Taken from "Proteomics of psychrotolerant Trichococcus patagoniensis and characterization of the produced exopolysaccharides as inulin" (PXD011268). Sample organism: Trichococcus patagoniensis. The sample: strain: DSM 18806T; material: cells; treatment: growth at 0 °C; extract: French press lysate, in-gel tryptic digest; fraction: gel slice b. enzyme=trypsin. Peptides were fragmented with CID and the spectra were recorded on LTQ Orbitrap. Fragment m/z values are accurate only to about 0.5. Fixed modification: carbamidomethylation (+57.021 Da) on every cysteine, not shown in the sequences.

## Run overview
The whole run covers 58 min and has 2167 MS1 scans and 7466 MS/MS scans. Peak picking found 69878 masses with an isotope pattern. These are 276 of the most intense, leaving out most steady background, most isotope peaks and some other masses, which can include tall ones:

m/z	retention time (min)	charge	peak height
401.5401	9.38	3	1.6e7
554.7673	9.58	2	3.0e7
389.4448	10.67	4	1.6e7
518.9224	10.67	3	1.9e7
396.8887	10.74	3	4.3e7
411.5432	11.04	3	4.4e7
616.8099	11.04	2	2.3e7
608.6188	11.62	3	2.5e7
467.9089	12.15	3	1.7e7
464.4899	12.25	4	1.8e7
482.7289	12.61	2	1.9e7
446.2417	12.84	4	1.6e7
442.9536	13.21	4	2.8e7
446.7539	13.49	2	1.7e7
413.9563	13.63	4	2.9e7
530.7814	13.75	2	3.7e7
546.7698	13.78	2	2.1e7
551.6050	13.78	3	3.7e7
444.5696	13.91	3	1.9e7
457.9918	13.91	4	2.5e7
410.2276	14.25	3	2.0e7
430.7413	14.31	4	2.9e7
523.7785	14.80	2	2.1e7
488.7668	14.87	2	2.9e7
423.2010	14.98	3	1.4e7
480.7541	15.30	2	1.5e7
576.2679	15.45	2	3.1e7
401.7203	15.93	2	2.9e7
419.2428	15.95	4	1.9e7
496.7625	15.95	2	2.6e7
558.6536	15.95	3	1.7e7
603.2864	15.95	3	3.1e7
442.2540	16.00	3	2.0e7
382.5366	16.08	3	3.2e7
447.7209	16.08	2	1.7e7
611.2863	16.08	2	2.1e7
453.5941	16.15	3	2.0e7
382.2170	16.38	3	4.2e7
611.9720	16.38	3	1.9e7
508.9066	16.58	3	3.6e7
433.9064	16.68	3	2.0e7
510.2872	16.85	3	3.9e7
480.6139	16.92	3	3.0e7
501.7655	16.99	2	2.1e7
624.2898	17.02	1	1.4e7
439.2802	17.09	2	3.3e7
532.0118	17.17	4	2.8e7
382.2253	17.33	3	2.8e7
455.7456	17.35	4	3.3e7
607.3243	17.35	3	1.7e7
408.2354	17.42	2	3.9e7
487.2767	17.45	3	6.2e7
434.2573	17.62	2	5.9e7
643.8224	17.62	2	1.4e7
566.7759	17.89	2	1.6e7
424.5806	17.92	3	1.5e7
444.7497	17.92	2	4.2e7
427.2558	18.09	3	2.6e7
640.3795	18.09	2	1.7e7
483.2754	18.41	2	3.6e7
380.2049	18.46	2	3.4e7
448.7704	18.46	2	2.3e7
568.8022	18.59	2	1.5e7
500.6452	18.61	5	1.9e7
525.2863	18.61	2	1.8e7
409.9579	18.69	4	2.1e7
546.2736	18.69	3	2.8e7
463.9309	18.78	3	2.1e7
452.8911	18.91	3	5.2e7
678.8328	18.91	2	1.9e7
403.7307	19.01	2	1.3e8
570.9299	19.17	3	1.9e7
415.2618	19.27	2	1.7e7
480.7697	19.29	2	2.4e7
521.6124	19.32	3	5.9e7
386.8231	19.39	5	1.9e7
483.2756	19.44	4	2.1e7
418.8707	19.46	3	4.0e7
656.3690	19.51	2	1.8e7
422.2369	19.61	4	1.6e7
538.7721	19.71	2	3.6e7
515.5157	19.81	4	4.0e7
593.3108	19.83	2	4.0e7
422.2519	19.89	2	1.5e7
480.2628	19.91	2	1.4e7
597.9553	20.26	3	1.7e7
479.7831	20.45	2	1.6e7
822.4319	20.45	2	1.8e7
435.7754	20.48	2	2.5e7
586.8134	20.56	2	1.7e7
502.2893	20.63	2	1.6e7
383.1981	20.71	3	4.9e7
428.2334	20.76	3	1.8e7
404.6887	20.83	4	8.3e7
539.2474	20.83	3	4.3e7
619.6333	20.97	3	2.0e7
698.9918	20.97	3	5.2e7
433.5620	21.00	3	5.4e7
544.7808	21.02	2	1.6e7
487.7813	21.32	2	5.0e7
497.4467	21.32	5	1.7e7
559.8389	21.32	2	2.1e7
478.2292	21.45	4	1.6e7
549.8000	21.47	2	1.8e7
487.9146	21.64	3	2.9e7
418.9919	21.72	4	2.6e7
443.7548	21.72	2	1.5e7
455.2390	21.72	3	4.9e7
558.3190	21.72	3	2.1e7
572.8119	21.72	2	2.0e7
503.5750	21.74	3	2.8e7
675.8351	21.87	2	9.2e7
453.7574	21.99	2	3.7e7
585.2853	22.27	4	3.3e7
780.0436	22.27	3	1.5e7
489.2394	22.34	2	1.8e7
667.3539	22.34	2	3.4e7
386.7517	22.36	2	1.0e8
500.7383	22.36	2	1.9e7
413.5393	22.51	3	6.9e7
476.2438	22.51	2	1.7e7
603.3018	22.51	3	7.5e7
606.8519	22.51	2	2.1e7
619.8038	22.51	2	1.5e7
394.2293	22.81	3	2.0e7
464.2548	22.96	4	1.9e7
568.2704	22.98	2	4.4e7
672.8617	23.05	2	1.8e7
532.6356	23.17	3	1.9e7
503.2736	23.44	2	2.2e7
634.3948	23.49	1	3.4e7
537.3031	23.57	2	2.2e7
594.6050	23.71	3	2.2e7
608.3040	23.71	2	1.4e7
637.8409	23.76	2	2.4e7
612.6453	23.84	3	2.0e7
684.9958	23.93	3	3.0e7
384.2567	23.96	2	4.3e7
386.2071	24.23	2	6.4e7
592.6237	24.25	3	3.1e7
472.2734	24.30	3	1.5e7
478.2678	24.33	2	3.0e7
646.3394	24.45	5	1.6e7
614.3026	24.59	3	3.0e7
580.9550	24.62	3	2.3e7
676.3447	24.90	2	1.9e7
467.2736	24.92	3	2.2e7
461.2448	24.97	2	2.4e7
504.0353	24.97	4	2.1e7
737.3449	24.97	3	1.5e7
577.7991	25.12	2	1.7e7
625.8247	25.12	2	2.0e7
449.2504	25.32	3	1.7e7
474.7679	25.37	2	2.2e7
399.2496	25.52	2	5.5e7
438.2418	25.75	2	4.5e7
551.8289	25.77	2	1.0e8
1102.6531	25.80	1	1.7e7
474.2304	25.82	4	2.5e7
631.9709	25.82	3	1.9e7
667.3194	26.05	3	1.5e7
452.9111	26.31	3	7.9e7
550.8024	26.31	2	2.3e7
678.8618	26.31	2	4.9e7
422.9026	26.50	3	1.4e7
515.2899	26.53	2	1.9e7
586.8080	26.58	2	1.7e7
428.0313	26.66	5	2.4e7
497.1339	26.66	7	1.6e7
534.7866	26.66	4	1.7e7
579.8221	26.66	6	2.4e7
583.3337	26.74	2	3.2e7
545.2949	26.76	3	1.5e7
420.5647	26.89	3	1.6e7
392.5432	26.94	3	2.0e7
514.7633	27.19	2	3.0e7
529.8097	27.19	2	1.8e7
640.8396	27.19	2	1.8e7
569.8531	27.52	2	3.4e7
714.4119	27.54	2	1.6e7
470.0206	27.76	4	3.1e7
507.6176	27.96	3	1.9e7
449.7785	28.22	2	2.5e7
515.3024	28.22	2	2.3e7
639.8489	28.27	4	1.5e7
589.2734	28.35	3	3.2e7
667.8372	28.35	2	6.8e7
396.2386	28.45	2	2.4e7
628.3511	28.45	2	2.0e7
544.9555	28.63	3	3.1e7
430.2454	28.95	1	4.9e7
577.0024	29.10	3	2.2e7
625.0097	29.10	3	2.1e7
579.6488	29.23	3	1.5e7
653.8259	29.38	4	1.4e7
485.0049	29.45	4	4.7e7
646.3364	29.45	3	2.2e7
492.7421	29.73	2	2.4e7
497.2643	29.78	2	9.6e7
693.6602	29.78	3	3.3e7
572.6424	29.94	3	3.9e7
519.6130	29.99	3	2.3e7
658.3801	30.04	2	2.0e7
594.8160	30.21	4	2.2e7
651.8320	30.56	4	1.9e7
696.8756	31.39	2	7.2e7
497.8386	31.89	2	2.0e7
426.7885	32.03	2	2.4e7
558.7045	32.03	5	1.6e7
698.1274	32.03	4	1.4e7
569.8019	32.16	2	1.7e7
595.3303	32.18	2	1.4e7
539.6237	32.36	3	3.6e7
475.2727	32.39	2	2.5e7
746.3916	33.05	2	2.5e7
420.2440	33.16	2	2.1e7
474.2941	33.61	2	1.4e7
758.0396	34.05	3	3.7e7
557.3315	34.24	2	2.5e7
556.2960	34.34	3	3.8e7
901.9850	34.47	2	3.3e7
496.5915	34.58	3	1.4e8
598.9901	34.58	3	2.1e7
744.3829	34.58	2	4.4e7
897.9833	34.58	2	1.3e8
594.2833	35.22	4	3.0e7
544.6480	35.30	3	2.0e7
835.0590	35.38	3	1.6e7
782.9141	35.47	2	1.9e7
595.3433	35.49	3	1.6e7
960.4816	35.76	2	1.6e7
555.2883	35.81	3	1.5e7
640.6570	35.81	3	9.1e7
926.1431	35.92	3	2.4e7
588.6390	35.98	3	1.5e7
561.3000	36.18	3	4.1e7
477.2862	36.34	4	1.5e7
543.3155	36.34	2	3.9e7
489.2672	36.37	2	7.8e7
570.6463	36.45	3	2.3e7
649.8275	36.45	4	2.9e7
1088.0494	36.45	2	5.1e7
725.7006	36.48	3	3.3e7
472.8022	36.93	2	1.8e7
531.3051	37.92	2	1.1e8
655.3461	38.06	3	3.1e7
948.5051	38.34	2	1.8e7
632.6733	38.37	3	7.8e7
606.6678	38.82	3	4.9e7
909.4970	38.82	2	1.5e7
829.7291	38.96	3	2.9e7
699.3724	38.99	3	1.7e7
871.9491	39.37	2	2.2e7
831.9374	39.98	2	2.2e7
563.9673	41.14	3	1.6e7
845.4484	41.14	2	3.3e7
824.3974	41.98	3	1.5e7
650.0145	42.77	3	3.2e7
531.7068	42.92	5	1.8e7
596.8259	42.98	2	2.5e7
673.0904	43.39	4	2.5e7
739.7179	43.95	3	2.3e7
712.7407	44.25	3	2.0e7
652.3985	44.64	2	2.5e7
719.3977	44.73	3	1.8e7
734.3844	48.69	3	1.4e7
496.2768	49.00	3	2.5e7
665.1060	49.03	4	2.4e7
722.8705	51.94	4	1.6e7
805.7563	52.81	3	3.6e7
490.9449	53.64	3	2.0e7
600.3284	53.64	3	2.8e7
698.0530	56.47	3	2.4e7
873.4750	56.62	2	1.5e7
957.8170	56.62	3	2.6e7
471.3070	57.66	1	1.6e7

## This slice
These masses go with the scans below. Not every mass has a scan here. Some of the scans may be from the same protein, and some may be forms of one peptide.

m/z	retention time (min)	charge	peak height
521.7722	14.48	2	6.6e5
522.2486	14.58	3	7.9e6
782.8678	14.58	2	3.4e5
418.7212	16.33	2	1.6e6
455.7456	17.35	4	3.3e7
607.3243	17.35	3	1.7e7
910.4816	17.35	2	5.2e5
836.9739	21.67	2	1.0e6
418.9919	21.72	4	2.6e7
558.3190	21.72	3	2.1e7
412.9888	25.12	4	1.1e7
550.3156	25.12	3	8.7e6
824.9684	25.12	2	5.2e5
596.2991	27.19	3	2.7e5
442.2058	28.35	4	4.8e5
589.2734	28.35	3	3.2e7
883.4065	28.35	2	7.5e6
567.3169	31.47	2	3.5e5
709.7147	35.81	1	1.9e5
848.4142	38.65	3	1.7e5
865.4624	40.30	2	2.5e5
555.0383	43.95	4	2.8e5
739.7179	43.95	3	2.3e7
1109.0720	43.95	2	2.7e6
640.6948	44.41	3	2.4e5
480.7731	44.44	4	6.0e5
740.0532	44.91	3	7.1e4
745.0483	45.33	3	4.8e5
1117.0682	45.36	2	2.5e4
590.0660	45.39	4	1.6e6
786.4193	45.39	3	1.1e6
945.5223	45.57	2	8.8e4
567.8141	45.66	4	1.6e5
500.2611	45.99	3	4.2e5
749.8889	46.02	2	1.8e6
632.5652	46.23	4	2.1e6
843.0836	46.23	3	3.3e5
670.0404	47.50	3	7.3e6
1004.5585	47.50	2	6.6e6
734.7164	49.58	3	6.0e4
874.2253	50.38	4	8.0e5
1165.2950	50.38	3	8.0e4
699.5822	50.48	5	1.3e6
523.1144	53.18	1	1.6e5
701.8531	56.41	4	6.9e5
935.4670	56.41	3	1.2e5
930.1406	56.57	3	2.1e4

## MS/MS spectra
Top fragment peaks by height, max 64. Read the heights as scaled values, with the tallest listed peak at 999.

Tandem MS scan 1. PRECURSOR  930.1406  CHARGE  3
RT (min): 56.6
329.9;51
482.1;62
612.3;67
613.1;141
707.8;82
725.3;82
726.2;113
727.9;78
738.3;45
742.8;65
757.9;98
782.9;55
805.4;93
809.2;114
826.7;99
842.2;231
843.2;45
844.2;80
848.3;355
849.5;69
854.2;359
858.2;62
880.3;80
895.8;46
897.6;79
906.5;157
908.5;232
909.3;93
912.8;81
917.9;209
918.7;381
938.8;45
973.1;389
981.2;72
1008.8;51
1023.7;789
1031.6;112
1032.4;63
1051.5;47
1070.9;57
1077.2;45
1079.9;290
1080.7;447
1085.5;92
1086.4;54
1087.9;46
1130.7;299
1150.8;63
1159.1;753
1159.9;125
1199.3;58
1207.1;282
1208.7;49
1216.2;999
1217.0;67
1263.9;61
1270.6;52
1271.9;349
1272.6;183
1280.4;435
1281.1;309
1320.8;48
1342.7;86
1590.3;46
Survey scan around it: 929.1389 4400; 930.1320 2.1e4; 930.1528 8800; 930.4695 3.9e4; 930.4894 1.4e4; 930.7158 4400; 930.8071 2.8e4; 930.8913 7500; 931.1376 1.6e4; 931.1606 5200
Annotated peaks: 1216.2 [y21++], 1023.7 [y17++], 1159.1 [y20++], 1280.4 [y22++], 973.1 [y16++], 854.2 [y22+++], 1130.7 [y19++], 1079.9 [y18++], 1207.1 [y21-H2O++], 908.5 [y15++], 613.1 [b6-NH3], 726.2 [b7-NH3], 757.9 [y12++], 1085.5 [b10-NH3], 725.3 [b7-H2O], 612.3 [b6-H2O], 1086.4 [b10-NH3 isotope]
Best match: DLENGTLTEETAQEIVDHFVMKLR, 0.90

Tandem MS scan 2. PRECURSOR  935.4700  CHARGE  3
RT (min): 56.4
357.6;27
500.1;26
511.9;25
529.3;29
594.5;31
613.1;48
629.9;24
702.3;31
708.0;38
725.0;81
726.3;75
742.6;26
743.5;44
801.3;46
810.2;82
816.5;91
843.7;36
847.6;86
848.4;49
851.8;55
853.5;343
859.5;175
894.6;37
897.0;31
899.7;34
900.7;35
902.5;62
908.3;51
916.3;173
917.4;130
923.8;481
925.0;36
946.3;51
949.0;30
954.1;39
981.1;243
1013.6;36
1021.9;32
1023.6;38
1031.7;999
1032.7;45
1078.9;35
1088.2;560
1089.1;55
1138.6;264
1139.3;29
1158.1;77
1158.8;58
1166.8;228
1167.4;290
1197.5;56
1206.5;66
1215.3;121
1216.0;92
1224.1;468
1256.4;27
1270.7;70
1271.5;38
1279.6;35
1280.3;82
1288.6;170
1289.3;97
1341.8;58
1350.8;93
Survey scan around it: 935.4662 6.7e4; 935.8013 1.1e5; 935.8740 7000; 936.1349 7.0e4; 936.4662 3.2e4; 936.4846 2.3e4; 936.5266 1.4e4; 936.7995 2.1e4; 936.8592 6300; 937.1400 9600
Relative to scan 1, this peptide measures about 15.99 Da heavier. Moved by the same mass, divided by the ion's charge: that scan's y15++ to 916.3, y16++ to 981.1, y17++ to 1031.7, y18++ to 1088.2, y19++ to 1138.6.
Annotated peaks: 1031.7 [y17++], 1088.2 [y18++], 1224.1 [y21++], 853.5 [y22-H2O+++], 1167.4 [y20++], 1138.6 [y19++], 981.1 [y16++], 859.5 [y22+++], 916.3 [y15++], 1288.6 [y22++], 1215.3 [y21-H2O++], 816.5 [y21+++ or a8], 726.3 [b7-NH3], 743.5 [b7], 529.3 [b5]
Best match: DLENGTLTEETAQEIVDHFVM(ox)KLR, 0.99

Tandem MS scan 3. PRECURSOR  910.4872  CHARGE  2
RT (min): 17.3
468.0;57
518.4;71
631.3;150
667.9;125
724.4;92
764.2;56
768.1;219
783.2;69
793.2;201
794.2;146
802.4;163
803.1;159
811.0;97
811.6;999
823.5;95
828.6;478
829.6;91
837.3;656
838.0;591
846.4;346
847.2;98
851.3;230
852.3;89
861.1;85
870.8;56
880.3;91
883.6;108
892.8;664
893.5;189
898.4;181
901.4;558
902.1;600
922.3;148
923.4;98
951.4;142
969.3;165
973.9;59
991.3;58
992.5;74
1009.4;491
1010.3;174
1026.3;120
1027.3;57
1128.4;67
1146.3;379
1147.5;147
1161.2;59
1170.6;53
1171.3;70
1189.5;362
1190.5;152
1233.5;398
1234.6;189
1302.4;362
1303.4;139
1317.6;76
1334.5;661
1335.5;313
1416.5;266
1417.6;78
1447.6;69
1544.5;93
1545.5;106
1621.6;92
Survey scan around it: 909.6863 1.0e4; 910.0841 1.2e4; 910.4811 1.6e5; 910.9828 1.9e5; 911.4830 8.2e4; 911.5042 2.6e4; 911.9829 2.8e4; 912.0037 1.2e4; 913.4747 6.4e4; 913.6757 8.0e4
Annotated peaks: 811.6 [y15++], 1334.5 [y12], 837.3 [b16++], 901.4 [precursor-H2O++], 1009.4 [y9], 1233.5 [y11], 1146.3 [y10], 1189.5 [b12], 1302.4 [b13], 1335.5 [y12 isotope], 1416.5 [b14], 851.3 [y7], 768.1 [y14++], 793.2 [b8-H2O], 1234.6 [y11 isotope], 898.4 [b9], 1010.3 [y9 isotope], 969.3 [b10], 802.4 [y15-H2O++], 1190.5 [b12 isotope], 631.3 [y5], 922.3 [y8], 951.4 [b10-H2O], 1303.4 [b13 isotope], 667.9 [y12++], 1026.3 [b11], 1545.5 [b15 isotope], 923.4 [y8 isotope], 1544.5 [b15], 724.4 [y13++], 1621.6 [y15], 880.3 [b9-H2O], 852.3 [y7 isotope], 861.1 [y16++], 1417.6 [b14 isotope], 1317.6 [y12-NH3], 992.5 [y9-NH3], 518.4 [y4], 1171.3 [b12-H2O], 783.2 [a8], 1447.6 [y13], 1128.4 [y10-H2O], 991.3 [y9-H2O], 468.0 [b5-H2O], 1027.3 [b11 isotope]
Best match: VVSSITSHSAGYLNKEK, 0.99

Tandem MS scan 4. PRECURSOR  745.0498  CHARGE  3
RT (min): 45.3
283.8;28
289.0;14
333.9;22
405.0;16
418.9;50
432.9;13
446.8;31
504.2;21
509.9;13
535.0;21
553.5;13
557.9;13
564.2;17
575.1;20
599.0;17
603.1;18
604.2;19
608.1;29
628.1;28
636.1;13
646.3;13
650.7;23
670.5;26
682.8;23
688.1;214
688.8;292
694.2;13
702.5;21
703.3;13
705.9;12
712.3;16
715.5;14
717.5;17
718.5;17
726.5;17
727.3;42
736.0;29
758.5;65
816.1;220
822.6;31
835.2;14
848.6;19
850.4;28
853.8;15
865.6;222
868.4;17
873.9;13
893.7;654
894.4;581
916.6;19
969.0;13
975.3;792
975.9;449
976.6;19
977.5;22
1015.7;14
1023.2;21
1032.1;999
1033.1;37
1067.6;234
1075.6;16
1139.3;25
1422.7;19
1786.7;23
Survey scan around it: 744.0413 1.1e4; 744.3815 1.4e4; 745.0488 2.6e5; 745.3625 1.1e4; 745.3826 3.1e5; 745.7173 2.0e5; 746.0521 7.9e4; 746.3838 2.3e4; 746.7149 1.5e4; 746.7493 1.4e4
Annotated peaks: 1032.1 [y17++], 975.3 [y16++], 893.7 [y15++], 688.8 [y17+++], 1067.6 [y18++], 865.6 [y14++], 816.1 [y13++], 758.5 [y12++], 608.1 [y5], 628.1 [y10++], 1786.7 [y15], 650.7 [y16+++], 504.2 [b5], 575.1 [a6]
Best match: VALYGVDFLM(diox)QDKLNEFAK, 0.85

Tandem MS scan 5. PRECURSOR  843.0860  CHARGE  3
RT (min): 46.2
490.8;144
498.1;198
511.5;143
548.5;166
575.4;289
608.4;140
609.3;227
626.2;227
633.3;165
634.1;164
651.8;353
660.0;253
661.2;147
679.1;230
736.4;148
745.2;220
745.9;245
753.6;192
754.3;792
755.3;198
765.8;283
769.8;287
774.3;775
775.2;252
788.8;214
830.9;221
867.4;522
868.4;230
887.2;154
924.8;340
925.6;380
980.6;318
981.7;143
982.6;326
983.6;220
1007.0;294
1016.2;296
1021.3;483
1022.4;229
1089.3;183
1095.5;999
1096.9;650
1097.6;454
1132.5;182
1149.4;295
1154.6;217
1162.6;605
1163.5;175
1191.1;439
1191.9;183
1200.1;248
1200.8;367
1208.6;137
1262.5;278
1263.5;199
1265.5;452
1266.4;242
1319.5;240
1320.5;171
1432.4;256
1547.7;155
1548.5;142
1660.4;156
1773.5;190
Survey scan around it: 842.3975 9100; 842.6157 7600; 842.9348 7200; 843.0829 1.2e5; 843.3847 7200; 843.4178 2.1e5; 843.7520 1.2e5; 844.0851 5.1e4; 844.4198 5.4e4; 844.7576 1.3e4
Annotated peaks: 1095.5 [y9], 754.3 [y6], 774.3 [b14++], 1096.9 [y19++ or b19++], 1162.6 [b20++], 867.4 [y7], 1021.3 [b9], 1265.5 [y11], 1191.1 [b21++], 924.8 [y16++], 982.6 [y17++], 980.6 [y8], 1149.4 [b10], 1007.0 [b18-NH3++ or b18-H2O++], 575.4 [b10++], 765.8 [b14-NH3++ or b14-H2O++], 1262.5 [b11], 1266.4 [y11 isotope], 1319.5 [b12], 868.4 [y7 isotope], 679.1 [b6], 1022.4 [b9 isotope], 609.3 [y5-NH3], 626.2 [y5], 830.9 [b15++], 1154.6 [y20++], 1263.5 [b11 isotope], 498.1 [y4], 755.3 [y6 isotope], 1320.5 [b12 isotope], 548.5 [y9++], 633.3 [y11++], 1547.7 [b14], 736.4 [y6-H2O], 490.8 [y8++], 981.7 [y8 isotope], 1208.6 [y10]
Best match: YGNNDDRADQIGIDLLKQYMGK, 0.99

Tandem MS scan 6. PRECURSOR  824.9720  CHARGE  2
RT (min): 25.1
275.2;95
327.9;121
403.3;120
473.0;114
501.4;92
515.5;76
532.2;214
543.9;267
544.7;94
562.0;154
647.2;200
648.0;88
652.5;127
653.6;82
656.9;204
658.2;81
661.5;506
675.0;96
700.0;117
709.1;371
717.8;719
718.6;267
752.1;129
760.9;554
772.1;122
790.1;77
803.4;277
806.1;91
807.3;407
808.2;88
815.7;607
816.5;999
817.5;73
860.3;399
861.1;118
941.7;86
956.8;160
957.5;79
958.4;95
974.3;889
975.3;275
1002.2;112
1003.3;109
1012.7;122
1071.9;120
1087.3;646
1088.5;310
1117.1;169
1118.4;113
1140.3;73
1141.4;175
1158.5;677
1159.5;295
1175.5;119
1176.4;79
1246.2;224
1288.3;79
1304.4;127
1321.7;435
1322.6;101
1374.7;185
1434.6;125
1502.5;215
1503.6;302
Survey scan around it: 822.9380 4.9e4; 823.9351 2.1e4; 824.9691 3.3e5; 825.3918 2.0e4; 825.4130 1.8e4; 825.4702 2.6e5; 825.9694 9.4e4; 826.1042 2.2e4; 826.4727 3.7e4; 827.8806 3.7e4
Annotated peaks: 974.3 [y9], 717.8 [y13++], 1158.5 [y11], 1087.3 [y10], 815.7 [precursor-H2O++], 661.5 [y12++], 1321.7 [y12], 860.3 [y8], 1159.5 [y11 isotope], 803.4 [y7], 975.3 [y9 isotope], 532.2 [y4], 647.2 [y5], 1374.7 [b13], 562.0 [b5], 1434.6 [y13], 327.9 [b3], 403.3 [y3], 861.1 [y8 isotope], 473.0 [b4-H2O], 1002.2 [b10], 1322.6 [y12 isotope], 275.2 [y2], 648.0 [y5 isotope], 1140.3 [y11-H2O]
Best match: TLLYAINGGVDEKKK, 0.99

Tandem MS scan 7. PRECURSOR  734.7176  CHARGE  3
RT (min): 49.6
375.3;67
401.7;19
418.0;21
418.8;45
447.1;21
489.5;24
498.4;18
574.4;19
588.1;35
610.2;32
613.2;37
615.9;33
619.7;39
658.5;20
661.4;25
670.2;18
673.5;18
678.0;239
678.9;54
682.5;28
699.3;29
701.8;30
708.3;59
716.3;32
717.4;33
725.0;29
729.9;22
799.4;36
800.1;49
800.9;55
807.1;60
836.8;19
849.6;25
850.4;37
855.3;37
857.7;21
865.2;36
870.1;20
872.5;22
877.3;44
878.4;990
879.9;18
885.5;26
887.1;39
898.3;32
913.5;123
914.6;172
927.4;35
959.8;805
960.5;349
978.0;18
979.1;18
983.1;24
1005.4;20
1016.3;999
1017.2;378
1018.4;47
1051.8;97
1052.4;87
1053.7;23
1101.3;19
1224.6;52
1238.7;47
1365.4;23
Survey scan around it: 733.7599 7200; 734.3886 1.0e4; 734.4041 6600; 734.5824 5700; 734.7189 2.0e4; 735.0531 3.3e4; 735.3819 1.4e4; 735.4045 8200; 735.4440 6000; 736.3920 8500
Relative to scan 4, the neutral mass is about 31.00 Da lighter. Shifted by that mass, divided by the ion's charge: scan 4's y15++ to 878.4, y16++ to 959.8, y17++ to 1016.3, y17+++ to 678.0, y18++ to 1051.8.
Annotated peaks: 1016.3 [y17++], 878.4 [y15++], 959.8 [y16++], 678.0 [y17+++], 1051.8 [y18++], 1224.6 [y10], 850.4 [y7], 447.1 [b4]
Best match: VALYGVDFLMQDKLN(deam)EFAK, 0.55; or VALYGVDFLMQ(deam)DKLNEFAK, 0.40

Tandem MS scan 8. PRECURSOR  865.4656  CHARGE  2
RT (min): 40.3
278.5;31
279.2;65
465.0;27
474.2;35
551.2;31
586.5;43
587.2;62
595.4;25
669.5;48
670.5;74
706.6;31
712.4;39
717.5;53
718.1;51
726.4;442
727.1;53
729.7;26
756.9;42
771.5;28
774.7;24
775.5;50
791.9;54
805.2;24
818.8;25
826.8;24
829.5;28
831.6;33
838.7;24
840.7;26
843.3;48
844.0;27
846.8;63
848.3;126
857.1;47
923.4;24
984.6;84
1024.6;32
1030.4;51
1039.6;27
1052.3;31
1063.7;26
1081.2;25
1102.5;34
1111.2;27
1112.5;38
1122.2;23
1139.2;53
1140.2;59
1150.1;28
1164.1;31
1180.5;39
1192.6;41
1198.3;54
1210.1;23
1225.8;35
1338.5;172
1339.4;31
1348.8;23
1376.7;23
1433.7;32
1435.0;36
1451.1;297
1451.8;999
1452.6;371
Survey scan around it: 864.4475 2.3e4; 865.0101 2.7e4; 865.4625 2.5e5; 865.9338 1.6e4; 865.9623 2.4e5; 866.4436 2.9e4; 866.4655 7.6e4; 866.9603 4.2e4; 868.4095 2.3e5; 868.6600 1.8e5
Annotated peaks: 1451.8 [b15], 726.4 [b15++], 1452.6 [b15 isotope], 1338.5 [b14], 848.3 [b9-H2O], 279.2 [y2], 1192.6 [b13-H2O], 1433.7 [b15-H2O], 1339.4 [b14 isotope], 1376.7 [y14]
Best match: DTHGALASLSSVAKIPY, 0.45

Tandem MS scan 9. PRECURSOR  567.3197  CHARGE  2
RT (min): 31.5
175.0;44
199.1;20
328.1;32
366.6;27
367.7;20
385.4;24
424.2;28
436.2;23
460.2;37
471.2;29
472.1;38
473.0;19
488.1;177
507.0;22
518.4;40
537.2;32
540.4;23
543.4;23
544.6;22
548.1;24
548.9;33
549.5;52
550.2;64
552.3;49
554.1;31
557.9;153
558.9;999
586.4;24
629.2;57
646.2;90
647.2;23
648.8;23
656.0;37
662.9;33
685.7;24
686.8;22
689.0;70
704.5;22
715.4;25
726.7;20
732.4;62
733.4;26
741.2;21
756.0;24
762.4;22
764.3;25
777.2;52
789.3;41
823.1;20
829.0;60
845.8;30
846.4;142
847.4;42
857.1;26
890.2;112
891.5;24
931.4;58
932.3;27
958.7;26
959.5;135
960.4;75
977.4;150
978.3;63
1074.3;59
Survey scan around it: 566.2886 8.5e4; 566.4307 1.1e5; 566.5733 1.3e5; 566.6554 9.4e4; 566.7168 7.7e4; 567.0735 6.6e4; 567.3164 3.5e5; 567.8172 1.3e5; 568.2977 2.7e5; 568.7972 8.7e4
Annotated peaks: 488.1 [b4], 557.9 [precursor-H2O++], 977.4 [y9], 846.4 [b8], 959.5 [b9], 890.2 [y8], 646.2 [y6], 978.3 [y9 isotope], 732.4 [b6], 629.2 [y6-NH3], 777.2 [y7], 175.0 [y1], 847.4 [b8 isotope], 789.3 [b7], 460.2 [a4], 328.1 [y3-NH3], 471.2 [b4-NH3], 733.4 [b6 isotope], 647.2 [y6 isotope]
Best match: RSLMPFGGIR, 0.99

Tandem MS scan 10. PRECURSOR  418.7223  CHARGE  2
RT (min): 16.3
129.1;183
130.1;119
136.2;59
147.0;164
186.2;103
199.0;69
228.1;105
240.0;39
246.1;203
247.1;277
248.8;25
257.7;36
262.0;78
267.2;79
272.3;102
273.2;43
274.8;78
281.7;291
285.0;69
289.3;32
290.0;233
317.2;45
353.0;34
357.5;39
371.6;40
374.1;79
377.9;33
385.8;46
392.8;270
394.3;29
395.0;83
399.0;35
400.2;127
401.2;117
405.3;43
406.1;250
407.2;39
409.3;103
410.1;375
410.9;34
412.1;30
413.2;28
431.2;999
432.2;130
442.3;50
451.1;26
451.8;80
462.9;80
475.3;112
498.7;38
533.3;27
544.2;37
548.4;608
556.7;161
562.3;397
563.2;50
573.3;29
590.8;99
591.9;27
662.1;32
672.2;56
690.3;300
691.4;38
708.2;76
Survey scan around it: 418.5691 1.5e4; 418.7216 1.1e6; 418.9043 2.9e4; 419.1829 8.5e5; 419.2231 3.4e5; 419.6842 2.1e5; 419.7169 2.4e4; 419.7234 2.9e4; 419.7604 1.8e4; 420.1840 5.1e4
Annotated peaks: 431.2 [y4], 562.3 [y5], 410.1 [precursor-H2O++], 690.3 [b6], 281.7 [y5++], 247.1 [a2], 406.1 [b3], 246.1 [y2], 147.0 [y1], 432.2 [y4 isotope], 228.1 [y2-H2O], 672.2 [b6-H2O], 407.2 [b3 isotope], 691.4 [b6 isotope]
Best match: (pyro)-QYMGKVK, 0.99

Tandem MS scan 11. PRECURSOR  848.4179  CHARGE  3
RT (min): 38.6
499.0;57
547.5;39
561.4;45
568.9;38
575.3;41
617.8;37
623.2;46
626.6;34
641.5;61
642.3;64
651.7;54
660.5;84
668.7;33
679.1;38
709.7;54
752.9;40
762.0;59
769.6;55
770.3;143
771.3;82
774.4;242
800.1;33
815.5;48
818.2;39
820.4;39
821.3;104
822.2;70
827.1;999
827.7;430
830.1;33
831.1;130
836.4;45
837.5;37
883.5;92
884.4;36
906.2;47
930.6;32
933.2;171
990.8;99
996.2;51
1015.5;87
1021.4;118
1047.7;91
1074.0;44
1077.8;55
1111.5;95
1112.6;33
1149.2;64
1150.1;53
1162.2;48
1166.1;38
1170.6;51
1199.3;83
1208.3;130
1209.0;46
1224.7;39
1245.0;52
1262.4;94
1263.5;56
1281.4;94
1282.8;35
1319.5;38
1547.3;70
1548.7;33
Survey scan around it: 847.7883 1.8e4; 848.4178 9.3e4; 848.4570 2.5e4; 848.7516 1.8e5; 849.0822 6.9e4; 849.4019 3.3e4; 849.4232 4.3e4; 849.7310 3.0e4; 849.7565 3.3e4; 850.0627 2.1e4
Compared with scan 5, the neutral mass is about 16.00 Da heavier. Recurring here: scan 5's b6, b9, b10++, b11, b12, b14++ and b15++. Moved by the same mass, divided by the ion's charge: scan 5's b20++ to 1170.6, b21++ to 1199.3, y5 to 642.3, y6 to 770.3, y7 to 883.5.
Annotated peaks: 774.4 [b14++], 933.2 [y16++], 770.3 [y6], 831.1 [b15++], 1021.4 [b9], 990.8 [y17++], 1111.5 [y9], 1281.4 [y11], 1262.4 [b11], 883.5 [y7], 1047.7 [y18++], 1015.5 [b18++], 660.5 [b12++], 1199.3 [b21++], 771.3 [y6 isotope], 642.3 [y5], 641.5 [y11++], 762.0 [y13++], 1263.5 [b11 isotope], 1170.6 [b20++], 906.2 [b8], 575.3 [b10++], 1224.7 [y10], 1319.5 [b12], 679.1 [b6], 884.4 [y7 isotope], 1112.6 [y9 isotope]
Best match: YGNNDDRADQIGIDLLKQYM(ox)GK, 0.99

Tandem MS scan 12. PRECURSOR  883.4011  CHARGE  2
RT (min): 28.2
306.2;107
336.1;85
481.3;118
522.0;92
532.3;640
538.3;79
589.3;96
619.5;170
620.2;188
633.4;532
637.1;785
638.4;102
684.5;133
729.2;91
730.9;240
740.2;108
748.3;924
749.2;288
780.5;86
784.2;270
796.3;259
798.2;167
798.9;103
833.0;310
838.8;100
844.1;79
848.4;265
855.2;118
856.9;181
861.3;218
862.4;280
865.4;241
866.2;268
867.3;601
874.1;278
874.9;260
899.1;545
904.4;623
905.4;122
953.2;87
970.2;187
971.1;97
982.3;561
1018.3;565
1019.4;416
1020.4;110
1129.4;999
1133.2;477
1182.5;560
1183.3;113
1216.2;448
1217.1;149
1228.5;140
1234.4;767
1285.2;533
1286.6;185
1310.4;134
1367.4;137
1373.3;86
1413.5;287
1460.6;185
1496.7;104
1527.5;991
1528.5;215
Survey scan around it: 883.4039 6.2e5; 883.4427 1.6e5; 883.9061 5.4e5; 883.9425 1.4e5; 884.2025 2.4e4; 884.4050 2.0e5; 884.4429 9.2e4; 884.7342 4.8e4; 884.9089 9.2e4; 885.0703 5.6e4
Annotated peaks: 1129.4 [y9], 1527.5 [y13], 637.1 [b6], 1234.4 [b11], 532.3 [y4], 867.3 [y7], 982.3 [y8], 899.1 [b8], 1285.2 [y11], 633.4 [y5], 1133.2 [b10], 833.0 [y14++], 1413.5 [y12], 874.1 [precursor-H2O++], 784.2 [b7], 796.3 [y6], 730.9 [b13++], 1528.5 [y13 isotope], 620.2 [b6-NH3], 970.2 [b9], 1460.6 [b13], 1228.5 [y10], 481.3 [b4], 306.2 [y2], 971.1 [b9 isotope], 953.2 [b9-NH3], 336.1 [b3-NH3], 538.3 [b5]
Best match: THNQGVFDAYTPEMR, 0.99

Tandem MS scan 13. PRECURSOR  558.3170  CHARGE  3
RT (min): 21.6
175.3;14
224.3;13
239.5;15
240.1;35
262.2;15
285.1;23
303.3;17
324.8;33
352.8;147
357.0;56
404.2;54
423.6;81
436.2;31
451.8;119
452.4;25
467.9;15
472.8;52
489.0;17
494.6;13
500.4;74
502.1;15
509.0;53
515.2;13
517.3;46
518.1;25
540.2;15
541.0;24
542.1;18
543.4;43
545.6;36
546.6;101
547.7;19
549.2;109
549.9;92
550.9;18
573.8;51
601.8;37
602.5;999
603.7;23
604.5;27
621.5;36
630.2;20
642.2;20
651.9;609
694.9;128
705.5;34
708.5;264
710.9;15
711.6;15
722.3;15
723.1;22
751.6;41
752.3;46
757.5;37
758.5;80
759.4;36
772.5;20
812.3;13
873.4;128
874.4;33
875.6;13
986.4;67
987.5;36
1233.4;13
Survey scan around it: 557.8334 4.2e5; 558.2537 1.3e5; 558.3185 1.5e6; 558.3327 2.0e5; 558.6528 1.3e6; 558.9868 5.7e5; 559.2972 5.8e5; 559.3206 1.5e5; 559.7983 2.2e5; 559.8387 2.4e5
Annotated peaks: 602.5 [y10++], 651.9 [y11++], 708.5 [y12++], 472.8 [y12+++], 573.8 [y9++], 240.1 [b2-H2O], 436.2 [y7++], 772.5 [y13++]
Best match: EQIVGFQTEKPLKR, 0.99

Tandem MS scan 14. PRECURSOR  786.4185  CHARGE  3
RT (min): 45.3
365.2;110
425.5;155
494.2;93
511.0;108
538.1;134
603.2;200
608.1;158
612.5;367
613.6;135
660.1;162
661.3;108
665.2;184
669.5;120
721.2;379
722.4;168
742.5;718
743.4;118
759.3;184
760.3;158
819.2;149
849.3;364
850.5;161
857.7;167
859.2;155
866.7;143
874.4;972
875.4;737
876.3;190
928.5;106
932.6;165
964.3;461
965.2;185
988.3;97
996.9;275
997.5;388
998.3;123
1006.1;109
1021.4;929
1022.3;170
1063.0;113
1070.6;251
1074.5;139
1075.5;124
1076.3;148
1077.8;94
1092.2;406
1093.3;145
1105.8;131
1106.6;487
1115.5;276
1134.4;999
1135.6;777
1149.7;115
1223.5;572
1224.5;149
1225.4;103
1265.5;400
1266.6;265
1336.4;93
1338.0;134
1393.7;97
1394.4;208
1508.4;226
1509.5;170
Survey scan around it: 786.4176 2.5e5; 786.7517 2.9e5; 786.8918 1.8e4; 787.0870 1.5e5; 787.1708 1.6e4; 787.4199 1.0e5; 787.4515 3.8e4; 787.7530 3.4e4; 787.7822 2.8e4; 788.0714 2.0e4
Annotated peaks: 1134.4 [b10], 874.4 [b8], 1021.4 [b9], 1135.6 [b10 isotope], 742.5 [y12++], 1223.5 [y10], 964.3 [y8], 1265.5 [b11], 997.5 [b17++], 721.2 [y6], 612.5 [y10++], 849.3 [y7], 1266.6 [b11 isotope], 1070.6 [b18++], 1508.4 [b13], 603.2 [b5], 965.2 [y8 isotope], 759.3 [b7], 1022.3 [b9 isotope], 1509.5 [b13 isotope], 722.4 [y6 isotope], 932.6 [b16++], 608.1 [y5], 1224.5 [y10 isotope], 819.2 [b14++], 1105.8 [b19++], 365.2 [y3], 1336.4 [y11], 494.2 [y4]
Best match: RVALYGVDFLMQDKLNEFAK, 0.99

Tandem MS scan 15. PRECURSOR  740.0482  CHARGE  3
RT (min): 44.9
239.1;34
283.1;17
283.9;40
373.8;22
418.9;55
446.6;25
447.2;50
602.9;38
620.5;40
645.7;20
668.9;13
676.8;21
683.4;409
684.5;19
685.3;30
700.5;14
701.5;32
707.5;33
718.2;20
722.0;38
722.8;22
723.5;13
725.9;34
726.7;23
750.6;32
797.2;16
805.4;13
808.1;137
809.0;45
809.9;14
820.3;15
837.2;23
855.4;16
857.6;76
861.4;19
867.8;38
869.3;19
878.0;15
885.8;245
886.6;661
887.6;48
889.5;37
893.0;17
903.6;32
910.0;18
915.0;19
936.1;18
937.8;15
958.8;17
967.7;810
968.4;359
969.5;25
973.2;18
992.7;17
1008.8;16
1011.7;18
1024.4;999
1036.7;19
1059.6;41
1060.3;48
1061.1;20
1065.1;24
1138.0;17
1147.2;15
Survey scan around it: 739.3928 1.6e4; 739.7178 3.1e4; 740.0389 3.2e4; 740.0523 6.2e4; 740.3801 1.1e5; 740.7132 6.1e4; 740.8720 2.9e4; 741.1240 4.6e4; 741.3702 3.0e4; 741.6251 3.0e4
Annotated peaks: 1024.4 [y17++], 967.7 [y16++], 886.6 [y15++], 683.4 [y17+++], 808.1 [y13++], 857.6 [y14++], 283.9 [b3], 620.5 [y10++], 722.0 [y6], 602.9 [b6], 750.6 [y12++], 837.2 [a8]
Best match: VALYGVDFLM(ox)QDKLN(deam)EFAK, 0.45; or VALYGVDFLM(ox)QDKLNEFAK picked at isotope +1, 0.35; or VALYGVDFLM(ox)Q(deam)DKLNEFAK, 0.10

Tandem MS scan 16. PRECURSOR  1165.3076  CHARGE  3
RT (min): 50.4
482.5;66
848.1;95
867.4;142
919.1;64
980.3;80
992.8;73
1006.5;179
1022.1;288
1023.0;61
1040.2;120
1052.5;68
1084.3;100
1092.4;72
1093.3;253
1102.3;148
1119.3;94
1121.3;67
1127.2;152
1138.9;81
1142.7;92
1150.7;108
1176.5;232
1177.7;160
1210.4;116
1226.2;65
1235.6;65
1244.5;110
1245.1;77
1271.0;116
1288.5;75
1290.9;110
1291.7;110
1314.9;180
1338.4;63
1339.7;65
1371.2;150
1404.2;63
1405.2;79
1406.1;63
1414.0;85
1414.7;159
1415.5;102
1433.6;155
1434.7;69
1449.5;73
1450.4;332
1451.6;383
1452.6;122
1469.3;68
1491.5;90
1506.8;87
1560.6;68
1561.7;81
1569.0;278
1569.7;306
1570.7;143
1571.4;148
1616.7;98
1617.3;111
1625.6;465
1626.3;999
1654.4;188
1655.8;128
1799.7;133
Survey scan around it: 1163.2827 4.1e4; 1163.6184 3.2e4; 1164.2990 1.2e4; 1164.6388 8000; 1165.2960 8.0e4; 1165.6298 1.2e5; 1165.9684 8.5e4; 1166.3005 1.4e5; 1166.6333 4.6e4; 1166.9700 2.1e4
Annotated peaks: 1626.3 [b31++], 1451.6 [b15], 1450.4 [y27++], 1569.7 [b30++], 1022.1 [y18++], 1176.5 [y11], 1314.9 [y24++], 1006.5 [y9], 1177.7 [y11 isotope], 1414.7 [y26++], 1433.6 [b15-H2O], 1127.2 [y32+++], 1371.2 [y25++], 1102.3 [b21++], 1452.6 [b15 isotope], 1040.2 [b11], 1271.0 [y23++], 1210.4 [b13], 1244.5 [b24++], 1150.7 [b22-H2O++], 1084.3 [b31+++], 1616.7 [b31-H2O++], 1119.3 [y10], 1142.7 [y20++], 1491.5 [y14], 1506.8 [y28++], 1561.7 [y30-H2O++], 1288.5 [b25++], 992.8 [b19-H2O++], 1434.7 [b15-H2O isotope], 1469.3 [b28++], 1235.6 [b24-H2O++], 1338.4 [b14]
Best match: DTHGALASLSSVAKIPYKYSLDGISNTFSIIPK, 0.90

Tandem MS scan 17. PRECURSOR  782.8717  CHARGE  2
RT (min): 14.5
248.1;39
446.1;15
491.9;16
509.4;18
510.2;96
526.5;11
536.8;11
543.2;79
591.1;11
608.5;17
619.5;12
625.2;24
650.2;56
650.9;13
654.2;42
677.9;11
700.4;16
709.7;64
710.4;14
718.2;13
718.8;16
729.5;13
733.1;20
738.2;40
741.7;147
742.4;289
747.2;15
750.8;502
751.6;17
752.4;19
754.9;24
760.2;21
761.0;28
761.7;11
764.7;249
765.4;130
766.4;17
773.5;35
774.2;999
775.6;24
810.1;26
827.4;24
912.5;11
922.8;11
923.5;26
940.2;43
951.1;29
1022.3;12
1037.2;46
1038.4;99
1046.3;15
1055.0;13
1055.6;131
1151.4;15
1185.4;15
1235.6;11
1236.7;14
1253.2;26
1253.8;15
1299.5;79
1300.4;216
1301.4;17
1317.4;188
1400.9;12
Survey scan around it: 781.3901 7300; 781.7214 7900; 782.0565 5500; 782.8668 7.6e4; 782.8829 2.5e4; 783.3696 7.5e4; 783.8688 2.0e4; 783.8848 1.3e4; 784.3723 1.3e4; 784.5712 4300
Annotated peaks: 774.2 [precursor-H2O++], 1300.4 [b12-NH3], 1317.4 [b12], 1055.6 [b10], 1038.4 [b10-NH3], 510.2 [y4], 543.2 [b4], 1299.5 [b12-H2O], 1037.2 [b10-H2O], 940.2 [b9], 738.2 [y6], 248.1 [y2], 923.5 [b9-NH3], 625.2 [y5], 827.4 [b8], 1301.4 [b12-NH3 isotope]
Best match: QEREAGGVLDM(ox)DTK, 0.99

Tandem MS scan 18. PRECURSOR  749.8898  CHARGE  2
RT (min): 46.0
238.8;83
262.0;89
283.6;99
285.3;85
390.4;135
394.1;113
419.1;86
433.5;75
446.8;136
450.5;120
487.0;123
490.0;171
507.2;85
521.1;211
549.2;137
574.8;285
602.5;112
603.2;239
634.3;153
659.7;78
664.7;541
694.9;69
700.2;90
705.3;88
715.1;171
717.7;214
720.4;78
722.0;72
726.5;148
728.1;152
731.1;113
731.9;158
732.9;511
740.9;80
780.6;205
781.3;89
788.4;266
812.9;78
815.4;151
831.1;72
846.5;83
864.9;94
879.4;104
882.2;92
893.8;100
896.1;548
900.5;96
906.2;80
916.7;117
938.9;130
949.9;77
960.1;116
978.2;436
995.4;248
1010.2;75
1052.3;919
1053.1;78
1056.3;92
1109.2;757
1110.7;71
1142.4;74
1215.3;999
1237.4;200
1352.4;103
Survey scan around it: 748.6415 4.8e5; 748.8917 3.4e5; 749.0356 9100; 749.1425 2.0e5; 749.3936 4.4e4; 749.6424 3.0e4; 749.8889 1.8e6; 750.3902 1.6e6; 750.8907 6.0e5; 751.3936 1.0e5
Annotated peaks: 1215.3 [y10], 1052.3 [y9], 1109.2 [b10], 896.1 [y7], 664.7 [y11++], 978.2 [b9], 995.4 [y8], 603.2 [b6], 521.1 [y4], 1237.4 [b11], 634.3 [y5], 1352.4 [b12], 700.2 [b7-H2O or y12++], 262.0 [y2], 781.3 [y6], 419.1 [a4], 740.9 [precursor-H2O++], 1053.1 [y9 isotope]
Best match: VALYGVDFLMQDK, 0.99

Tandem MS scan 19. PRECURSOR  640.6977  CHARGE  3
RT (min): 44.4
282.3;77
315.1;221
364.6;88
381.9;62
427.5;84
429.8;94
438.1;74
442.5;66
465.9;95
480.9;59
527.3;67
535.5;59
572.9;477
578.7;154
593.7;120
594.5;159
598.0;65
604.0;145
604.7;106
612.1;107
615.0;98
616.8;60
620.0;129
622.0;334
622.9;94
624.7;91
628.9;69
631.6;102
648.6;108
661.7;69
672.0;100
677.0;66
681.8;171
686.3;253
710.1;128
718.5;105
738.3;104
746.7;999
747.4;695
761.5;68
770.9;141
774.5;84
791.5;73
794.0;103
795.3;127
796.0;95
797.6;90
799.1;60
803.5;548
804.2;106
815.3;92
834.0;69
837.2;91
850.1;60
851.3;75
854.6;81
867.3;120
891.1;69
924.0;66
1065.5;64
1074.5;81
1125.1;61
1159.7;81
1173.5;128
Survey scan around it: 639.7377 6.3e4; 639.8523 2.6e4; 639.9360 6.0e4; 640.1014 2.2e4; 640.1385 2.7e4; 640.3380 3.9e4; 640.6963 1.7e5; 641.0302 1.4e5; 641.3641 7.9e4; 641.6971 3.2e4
Annotated peaks: 746.7 [y13++], 803.5 [y14++], 572.9 [y15-H2O+++], 315.1 [b3], 604.7 [y10++], 718.5 [y12++]
Best match: ADQIGIDLLKQYMGKVK, 0.90

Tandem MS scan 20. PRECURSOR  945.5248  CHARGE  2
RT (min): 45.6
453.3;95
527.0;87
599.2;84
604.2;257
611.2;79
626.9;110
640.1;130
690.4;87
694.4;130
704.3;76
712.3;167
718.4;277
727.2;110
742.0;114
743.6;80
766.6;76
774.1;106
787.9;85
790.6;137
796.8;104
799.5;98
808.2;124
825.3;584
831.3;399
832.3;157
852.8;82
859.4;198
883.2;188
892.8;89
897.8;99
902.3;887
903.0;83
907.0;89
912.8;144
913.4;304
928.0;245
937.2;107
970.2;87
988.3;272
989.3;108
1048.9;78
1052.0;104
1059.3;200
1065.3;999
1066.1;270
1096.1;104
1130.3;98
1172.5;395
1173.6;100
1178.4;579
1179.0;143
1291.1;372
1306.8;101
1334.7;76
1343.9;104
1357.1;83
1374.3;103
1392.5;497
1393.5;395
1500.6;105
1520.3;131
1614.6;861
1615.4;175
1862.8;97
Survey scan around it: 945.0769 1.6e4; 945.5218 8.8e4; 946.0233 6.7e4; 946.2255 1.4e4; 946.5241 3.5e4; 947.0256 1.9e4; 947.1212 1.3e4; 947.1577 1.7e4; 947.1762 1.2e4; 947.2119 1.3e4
Annotated peaks: 1065.3 [y10], 902.3 [y9], 1614.6 [b16], 825.3 [b8], 1178.4 [y11], 1392.5 [y13], 831.3 [y8], 1172.5 [b11], 1393.5 [y13 isotope], 718.4 [y7], 988.3 [b9], 1066.1 [y10 isotope], 604.2 [y6], 1059.3 [b10], 1615.4 [b16 isotope], 712.3 [b7], 832.3 [y8 isotope], 694.4 [b7-H2O], 808.2 [b8-NH3], 989.3 [b9 isotope], 1173.6 [b11 isotope], 599.2 [b6], 852.8 [y16++]
Best match: ANLAKTLLYAINGGVDEK, 0.99

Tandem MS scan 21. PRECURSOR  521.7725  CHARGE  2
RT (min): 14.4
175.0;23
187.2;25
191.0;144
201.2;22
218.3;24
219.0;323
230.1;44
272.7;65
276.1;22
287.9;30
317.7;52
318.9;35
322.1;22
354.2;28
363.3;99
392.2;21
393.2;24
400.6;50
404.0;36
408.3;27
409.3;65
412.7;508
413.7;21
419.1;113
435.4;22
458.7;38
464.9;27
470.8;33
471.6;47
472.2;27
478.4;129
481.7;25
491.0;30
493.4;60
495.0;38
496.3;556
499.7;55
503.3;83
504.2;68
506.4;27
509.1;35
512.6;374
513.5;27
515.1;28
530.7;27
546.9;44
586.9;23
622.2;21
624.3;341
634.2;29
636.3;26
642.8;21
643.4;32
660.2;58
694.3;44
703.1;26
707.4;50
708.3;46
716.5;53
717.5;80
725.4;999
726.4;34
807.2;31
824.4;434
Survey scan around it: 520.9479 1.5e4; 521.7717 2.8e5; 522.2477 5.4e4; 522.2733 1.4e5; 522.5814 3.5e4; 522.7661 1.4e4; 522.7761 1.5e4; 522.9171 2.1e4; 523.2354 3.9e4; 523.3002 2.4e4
Annotated peaks: 725.4 [y6], 496.3 [y4], 412.7 [y7++], 824.4 [y7], 512.6 [precursor-H2O++], 624.3 [y5], 219.0 [b2], 191.0 [a2], 478.4 [y8++], 419.1 [b4], 363.3 [y6++], 409.3 [y3], 707.4 [y6-H2O], 726.4 [y6 isotope], 634.2 [b6], 175.0 [y1], 322.1 [y2], 392.2 [y3-NH3]
Best match: SMVTKSSFR, 0.99

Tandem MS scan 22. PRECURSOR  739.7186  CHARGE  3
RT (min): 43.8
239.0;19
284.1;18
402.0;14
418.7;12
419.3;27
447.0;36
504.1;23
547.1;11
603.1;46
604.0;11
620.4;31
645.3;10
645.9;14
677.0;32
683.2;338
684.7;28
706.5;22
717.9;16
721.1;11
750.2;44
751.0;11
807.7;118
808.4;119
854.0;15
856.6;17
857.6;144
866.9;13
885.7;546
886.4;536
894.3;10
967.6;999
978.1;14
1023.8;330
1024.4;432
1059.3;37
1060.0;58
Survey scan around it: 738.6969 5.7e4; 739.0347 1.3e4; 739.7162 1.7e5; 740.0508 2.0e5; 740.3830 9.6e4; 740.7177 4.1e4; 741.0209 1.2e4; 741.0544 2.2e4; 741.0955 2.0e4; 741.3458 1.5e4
Compared with scan 4, this peptide measures about 15.99 Da lighter. The peaks in common include scan 4's b5. Moved by the same mass, divided by the ion's charge: that scan's y10++ to 620.4, y12++ to 750.2, y13++ to 808.4, y14++ to 857.6, y15++ to 885.7.
Annotated peaks: 967.6 [y16++], 885.7 [y15++], 1024.4 [y17++], 683.2 [y17+++], 857.6 [y14++], 808.4 [y13++], 1060.0 [y18++], 603.1 [b6], 750.2 [y12++], 447.0 [b4], 620.4 [y10++], 684.7 [b12++], 504.1 [b5], 706.5 [y18+++], 604.0 [b6 isotope]
Best match: VALYGVDFLM(ox)QDKLNEFAK, 0.99

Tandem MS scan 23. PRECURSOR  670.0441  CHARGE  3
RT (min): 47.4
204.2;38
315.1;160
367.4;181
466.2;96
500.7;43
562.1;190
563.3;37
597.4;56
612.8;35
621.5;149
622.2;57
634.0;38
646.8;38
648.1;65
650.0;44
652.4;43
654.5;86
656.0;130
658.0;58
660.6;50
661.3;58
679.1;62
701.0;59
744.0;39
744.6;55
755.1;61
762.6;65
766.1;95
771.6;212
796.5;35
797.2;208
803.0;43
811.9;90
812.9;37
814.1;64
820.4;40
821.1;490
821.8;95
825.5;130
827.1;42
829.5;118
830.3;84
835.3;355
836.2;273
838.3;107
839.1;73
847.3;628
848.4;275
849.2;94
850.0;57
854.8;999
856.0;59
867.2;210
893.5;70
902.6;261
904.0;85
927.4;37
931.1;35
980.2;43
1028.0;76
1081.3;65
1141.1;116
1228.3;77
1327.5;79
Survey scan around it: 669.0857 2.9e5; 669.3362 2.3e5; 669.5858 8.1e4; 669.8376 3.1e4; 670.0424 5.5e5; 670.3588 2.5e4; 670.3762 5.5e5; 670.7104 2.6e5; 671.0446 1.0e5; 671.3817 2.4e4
Annotated peaks: 847.3 [y16++], 821.1 [b16++], 771.6 [b15++], 867.2 [y8], 797.2 [b8-NH3], 367.4 [y3], 315.1 [b3], 466.2 [y4], 766.1 [y7], 654.5 [y12++], 904.0 [y17++], 679.1 [y6], 661.3 [y6-H2O], 204.2 [y2], 927.4 [b9], 612.8 [b12-H2O++]
Best match: NSIPTTSILTITSNVVYGK, 0.99

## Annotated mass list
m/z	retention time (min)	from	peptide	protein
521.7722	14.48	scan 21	SMVTKSSFR	Formate acetyltransferase (A0A2T5IKY9)
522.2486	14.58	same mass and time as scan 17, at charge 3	QEREAGGVLDM(ox)DTK	Formate acetyltransferase (A0A2T5IKY9)
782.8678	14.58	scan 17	QEREAGGVLDM(ox)DTK	Formate acetyltransferase (A0A2T5IKY9)
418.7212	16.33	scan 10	(pyro)-QYMGKVK	Formate acetyltransferase (A0A2T5IKY9)
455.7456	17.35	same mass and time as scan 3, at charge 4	VVSSITSHSAGYLNKEK	Formate acetyltransferase (A0A2T5IKY9)
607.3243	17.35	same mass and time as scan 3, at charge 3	VVSSITSHSAGYLNKEK	Formate acetyltransferase (A0A2T5IKY9)
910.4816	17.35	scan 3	VVSSITSHSAGYLNKEK	Formate acetyltransferase (A0A2T5IKY9)
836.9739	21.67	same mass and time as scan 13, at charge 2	EQIVGFQTEKPLKR	Formate acetyltransferase (A0A2T5IKY9)
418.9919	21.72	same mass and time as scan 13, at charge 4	EQIVGFQTEKPLKR	Formate acetyltransferase (A0A2T5IKY9)
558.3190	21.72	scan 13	EQIVGFQTEKPLKR	Formate acetyltransferase (A0A2T5IKY9)
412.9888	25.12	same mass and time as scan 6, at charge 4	TLLYAINGGVDEKKK	Formate acetyltransferase (A0A2T5IKY9)
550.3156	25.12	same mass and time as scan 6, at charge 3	TLLYAINGGVDEKKK	Formate acetyltransferase (A0A2T5IKY9)
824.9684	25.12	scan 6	TLLYAINGGVDEKKK	Formate acetyltransferase (A0A2T5IKY9)
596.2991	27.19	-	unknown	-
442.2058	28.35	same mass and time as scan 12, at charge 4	THNQGVFDAYTPEMR	Formate acetyltransferase (A0A2T5IKY9)
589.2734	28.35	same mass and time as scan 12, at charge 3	THNQGVFDAYTPEMR	Formate acetyltransferase (A0A2T5IKY9)
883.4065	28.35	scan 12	THNQGVFDAYTPEMR	Formate acetyltransferase (A0A2T5IKY9)
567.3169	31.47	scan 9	RSLMPFGGIR	Formate acetyltransferase (A0A2T5IKY9)
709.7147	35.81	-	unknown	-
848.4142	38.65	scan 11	YGNNDDRADQIGIDLLKQYM(ox)GK	Formate acetyltransferase (A0A2T5IKY9)
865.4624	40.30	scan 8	DTHGALASLSSVAKIPY (only a guess)	Formate acetyltransferase (A0A2T5IKY9), if the peptide is right
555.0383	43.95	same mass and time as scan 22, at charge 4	VALYGVDFLM(ox)QDKLNEFAK	Formate acetyltransferase (A0A2T5IKY9)
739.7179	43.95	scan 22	VALYGVDFLM(ox)QDKLNEFAK	Formate acetyltransferase (A0A2T5IKY9)
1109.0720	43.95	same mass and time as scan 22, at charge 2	VALYGVDFLM(ox)QDKLNEFAK	Formate acetyltransferase (A0A2T5IKY9)
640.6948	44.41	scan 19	ADQIGIDLLKQYMGKVK	Formate acetyltransferase (A0A2T5IKY9)
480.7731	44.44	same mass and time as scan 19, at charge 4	ADQIGIDLLKQYMGKVK	Formate acetyltransferase (A0A2T5IKY9)
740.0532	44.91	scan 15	VALYGVDFLM(ox)QDKLN(deam)EFAK (modification uncertain)	Formate acetyltransferase (A0A2T5IKY9)
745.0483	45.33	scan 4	VALYGVDFLM(diox)QDKLNEFAK	Formate acetyltransferase (A0A2T5IKY9)
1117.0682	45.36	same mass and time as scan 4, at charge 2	VALYGVDFLM(diox)QDKLNEFAK	Formate acetyltransferase (A0A2T5IKY9)
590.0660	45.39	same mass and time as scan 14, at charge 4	RVALYGVDFLMQDKLNEFAK	Formate acetyltransferase (A0A2T5IKY9)
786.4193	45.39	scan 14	RVALYGVDFLMQDKLNEFAK	Formate acetyltransferase (A0A2T5IKY9)
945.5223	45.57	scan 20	ANLAKTLLYAINGGVDEK	Formate acetyltransferase (A0A2T5IKY9)
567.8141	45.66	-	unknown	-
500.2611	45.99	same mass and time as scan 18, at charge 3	VALYGVDFLMQDK	Formate acetyltransferase (A0A2T5IKY9)
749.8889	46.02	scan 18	VALYGVDFLMQDK	Formate acetyltransferase (A0A2T5IKY9)
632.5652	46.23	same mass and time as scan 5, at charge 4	YGNNDDRADQIGIDLLKQYMGK	Formate acetyltransferase (A0A2T5IKY9)
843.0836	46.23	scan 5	YGNNDDRADQIGIDLLKQYMGK	Formate acetyltransferase (A0A2T5IKY9)
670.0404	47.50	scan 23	NSIPTTSILTITSNVVYGK	Formate acetyltransferase (A0A2T5IKY9)
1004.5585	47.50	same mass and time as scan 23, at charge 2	NSIPTTSILTITSNVVYGK	Formate acetyltransferase (A0A2T5IKY9)
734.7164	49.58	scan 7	VALYGVDFLMQDKLN(deam)EFAK (site uncertain)	Formate acetyltransferase (A0A2T5IKY9)
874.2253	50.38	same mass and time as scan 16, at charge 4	DTHGALASLSSVAKIPYKYSLDGISNTFSIIPK	Formate acetyltransferase (A0A2T5IKY9)
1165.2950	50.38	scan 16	DTHGALASLSSVAKIPYKYSLDGISNTFSIIPK	Formate acetyltransferase (A0A2T5IKY9)
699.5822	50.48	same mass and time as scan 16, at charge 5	DTHGALASLSSVAKIPYKYSLDGISNTFSIIPK	Formate acetyltransferase (A0A2T5IKY9)
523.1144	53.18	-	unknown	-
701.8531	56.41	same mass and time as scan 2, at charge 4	DLENGTLTEETAQEIVDHFVM(ox)KLR	Formate acetyltransferase (A0A2T5IKY9)
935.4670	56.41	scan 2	DLENGTLTEETAQEIVDHFVM(ox)KLR	Formate acetyltransferase (A0A2T5IKY9)
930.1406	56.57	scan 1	DLENGTLTEETAQEIVDHFVMKLR	Formate acetyltransferase (A0A2T5IKY9)

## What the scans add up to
- Scans 1, 2, 3, 4, 5, 6, 7, 9, 10, 11, 12, 13, 14, 15, 16, 17, 18, 19, 20, 21, 22 and 23: 17 peptides of Formate acetyltransferase (C8U37_10827, A0A2T5IKY9). These scans cover residues 56-109, 136-150, 176-195, 279-302, 336-344, 424-443, 554-577, 584-602 and 628-660 of its 742 residues. Scan 8 may belong here too.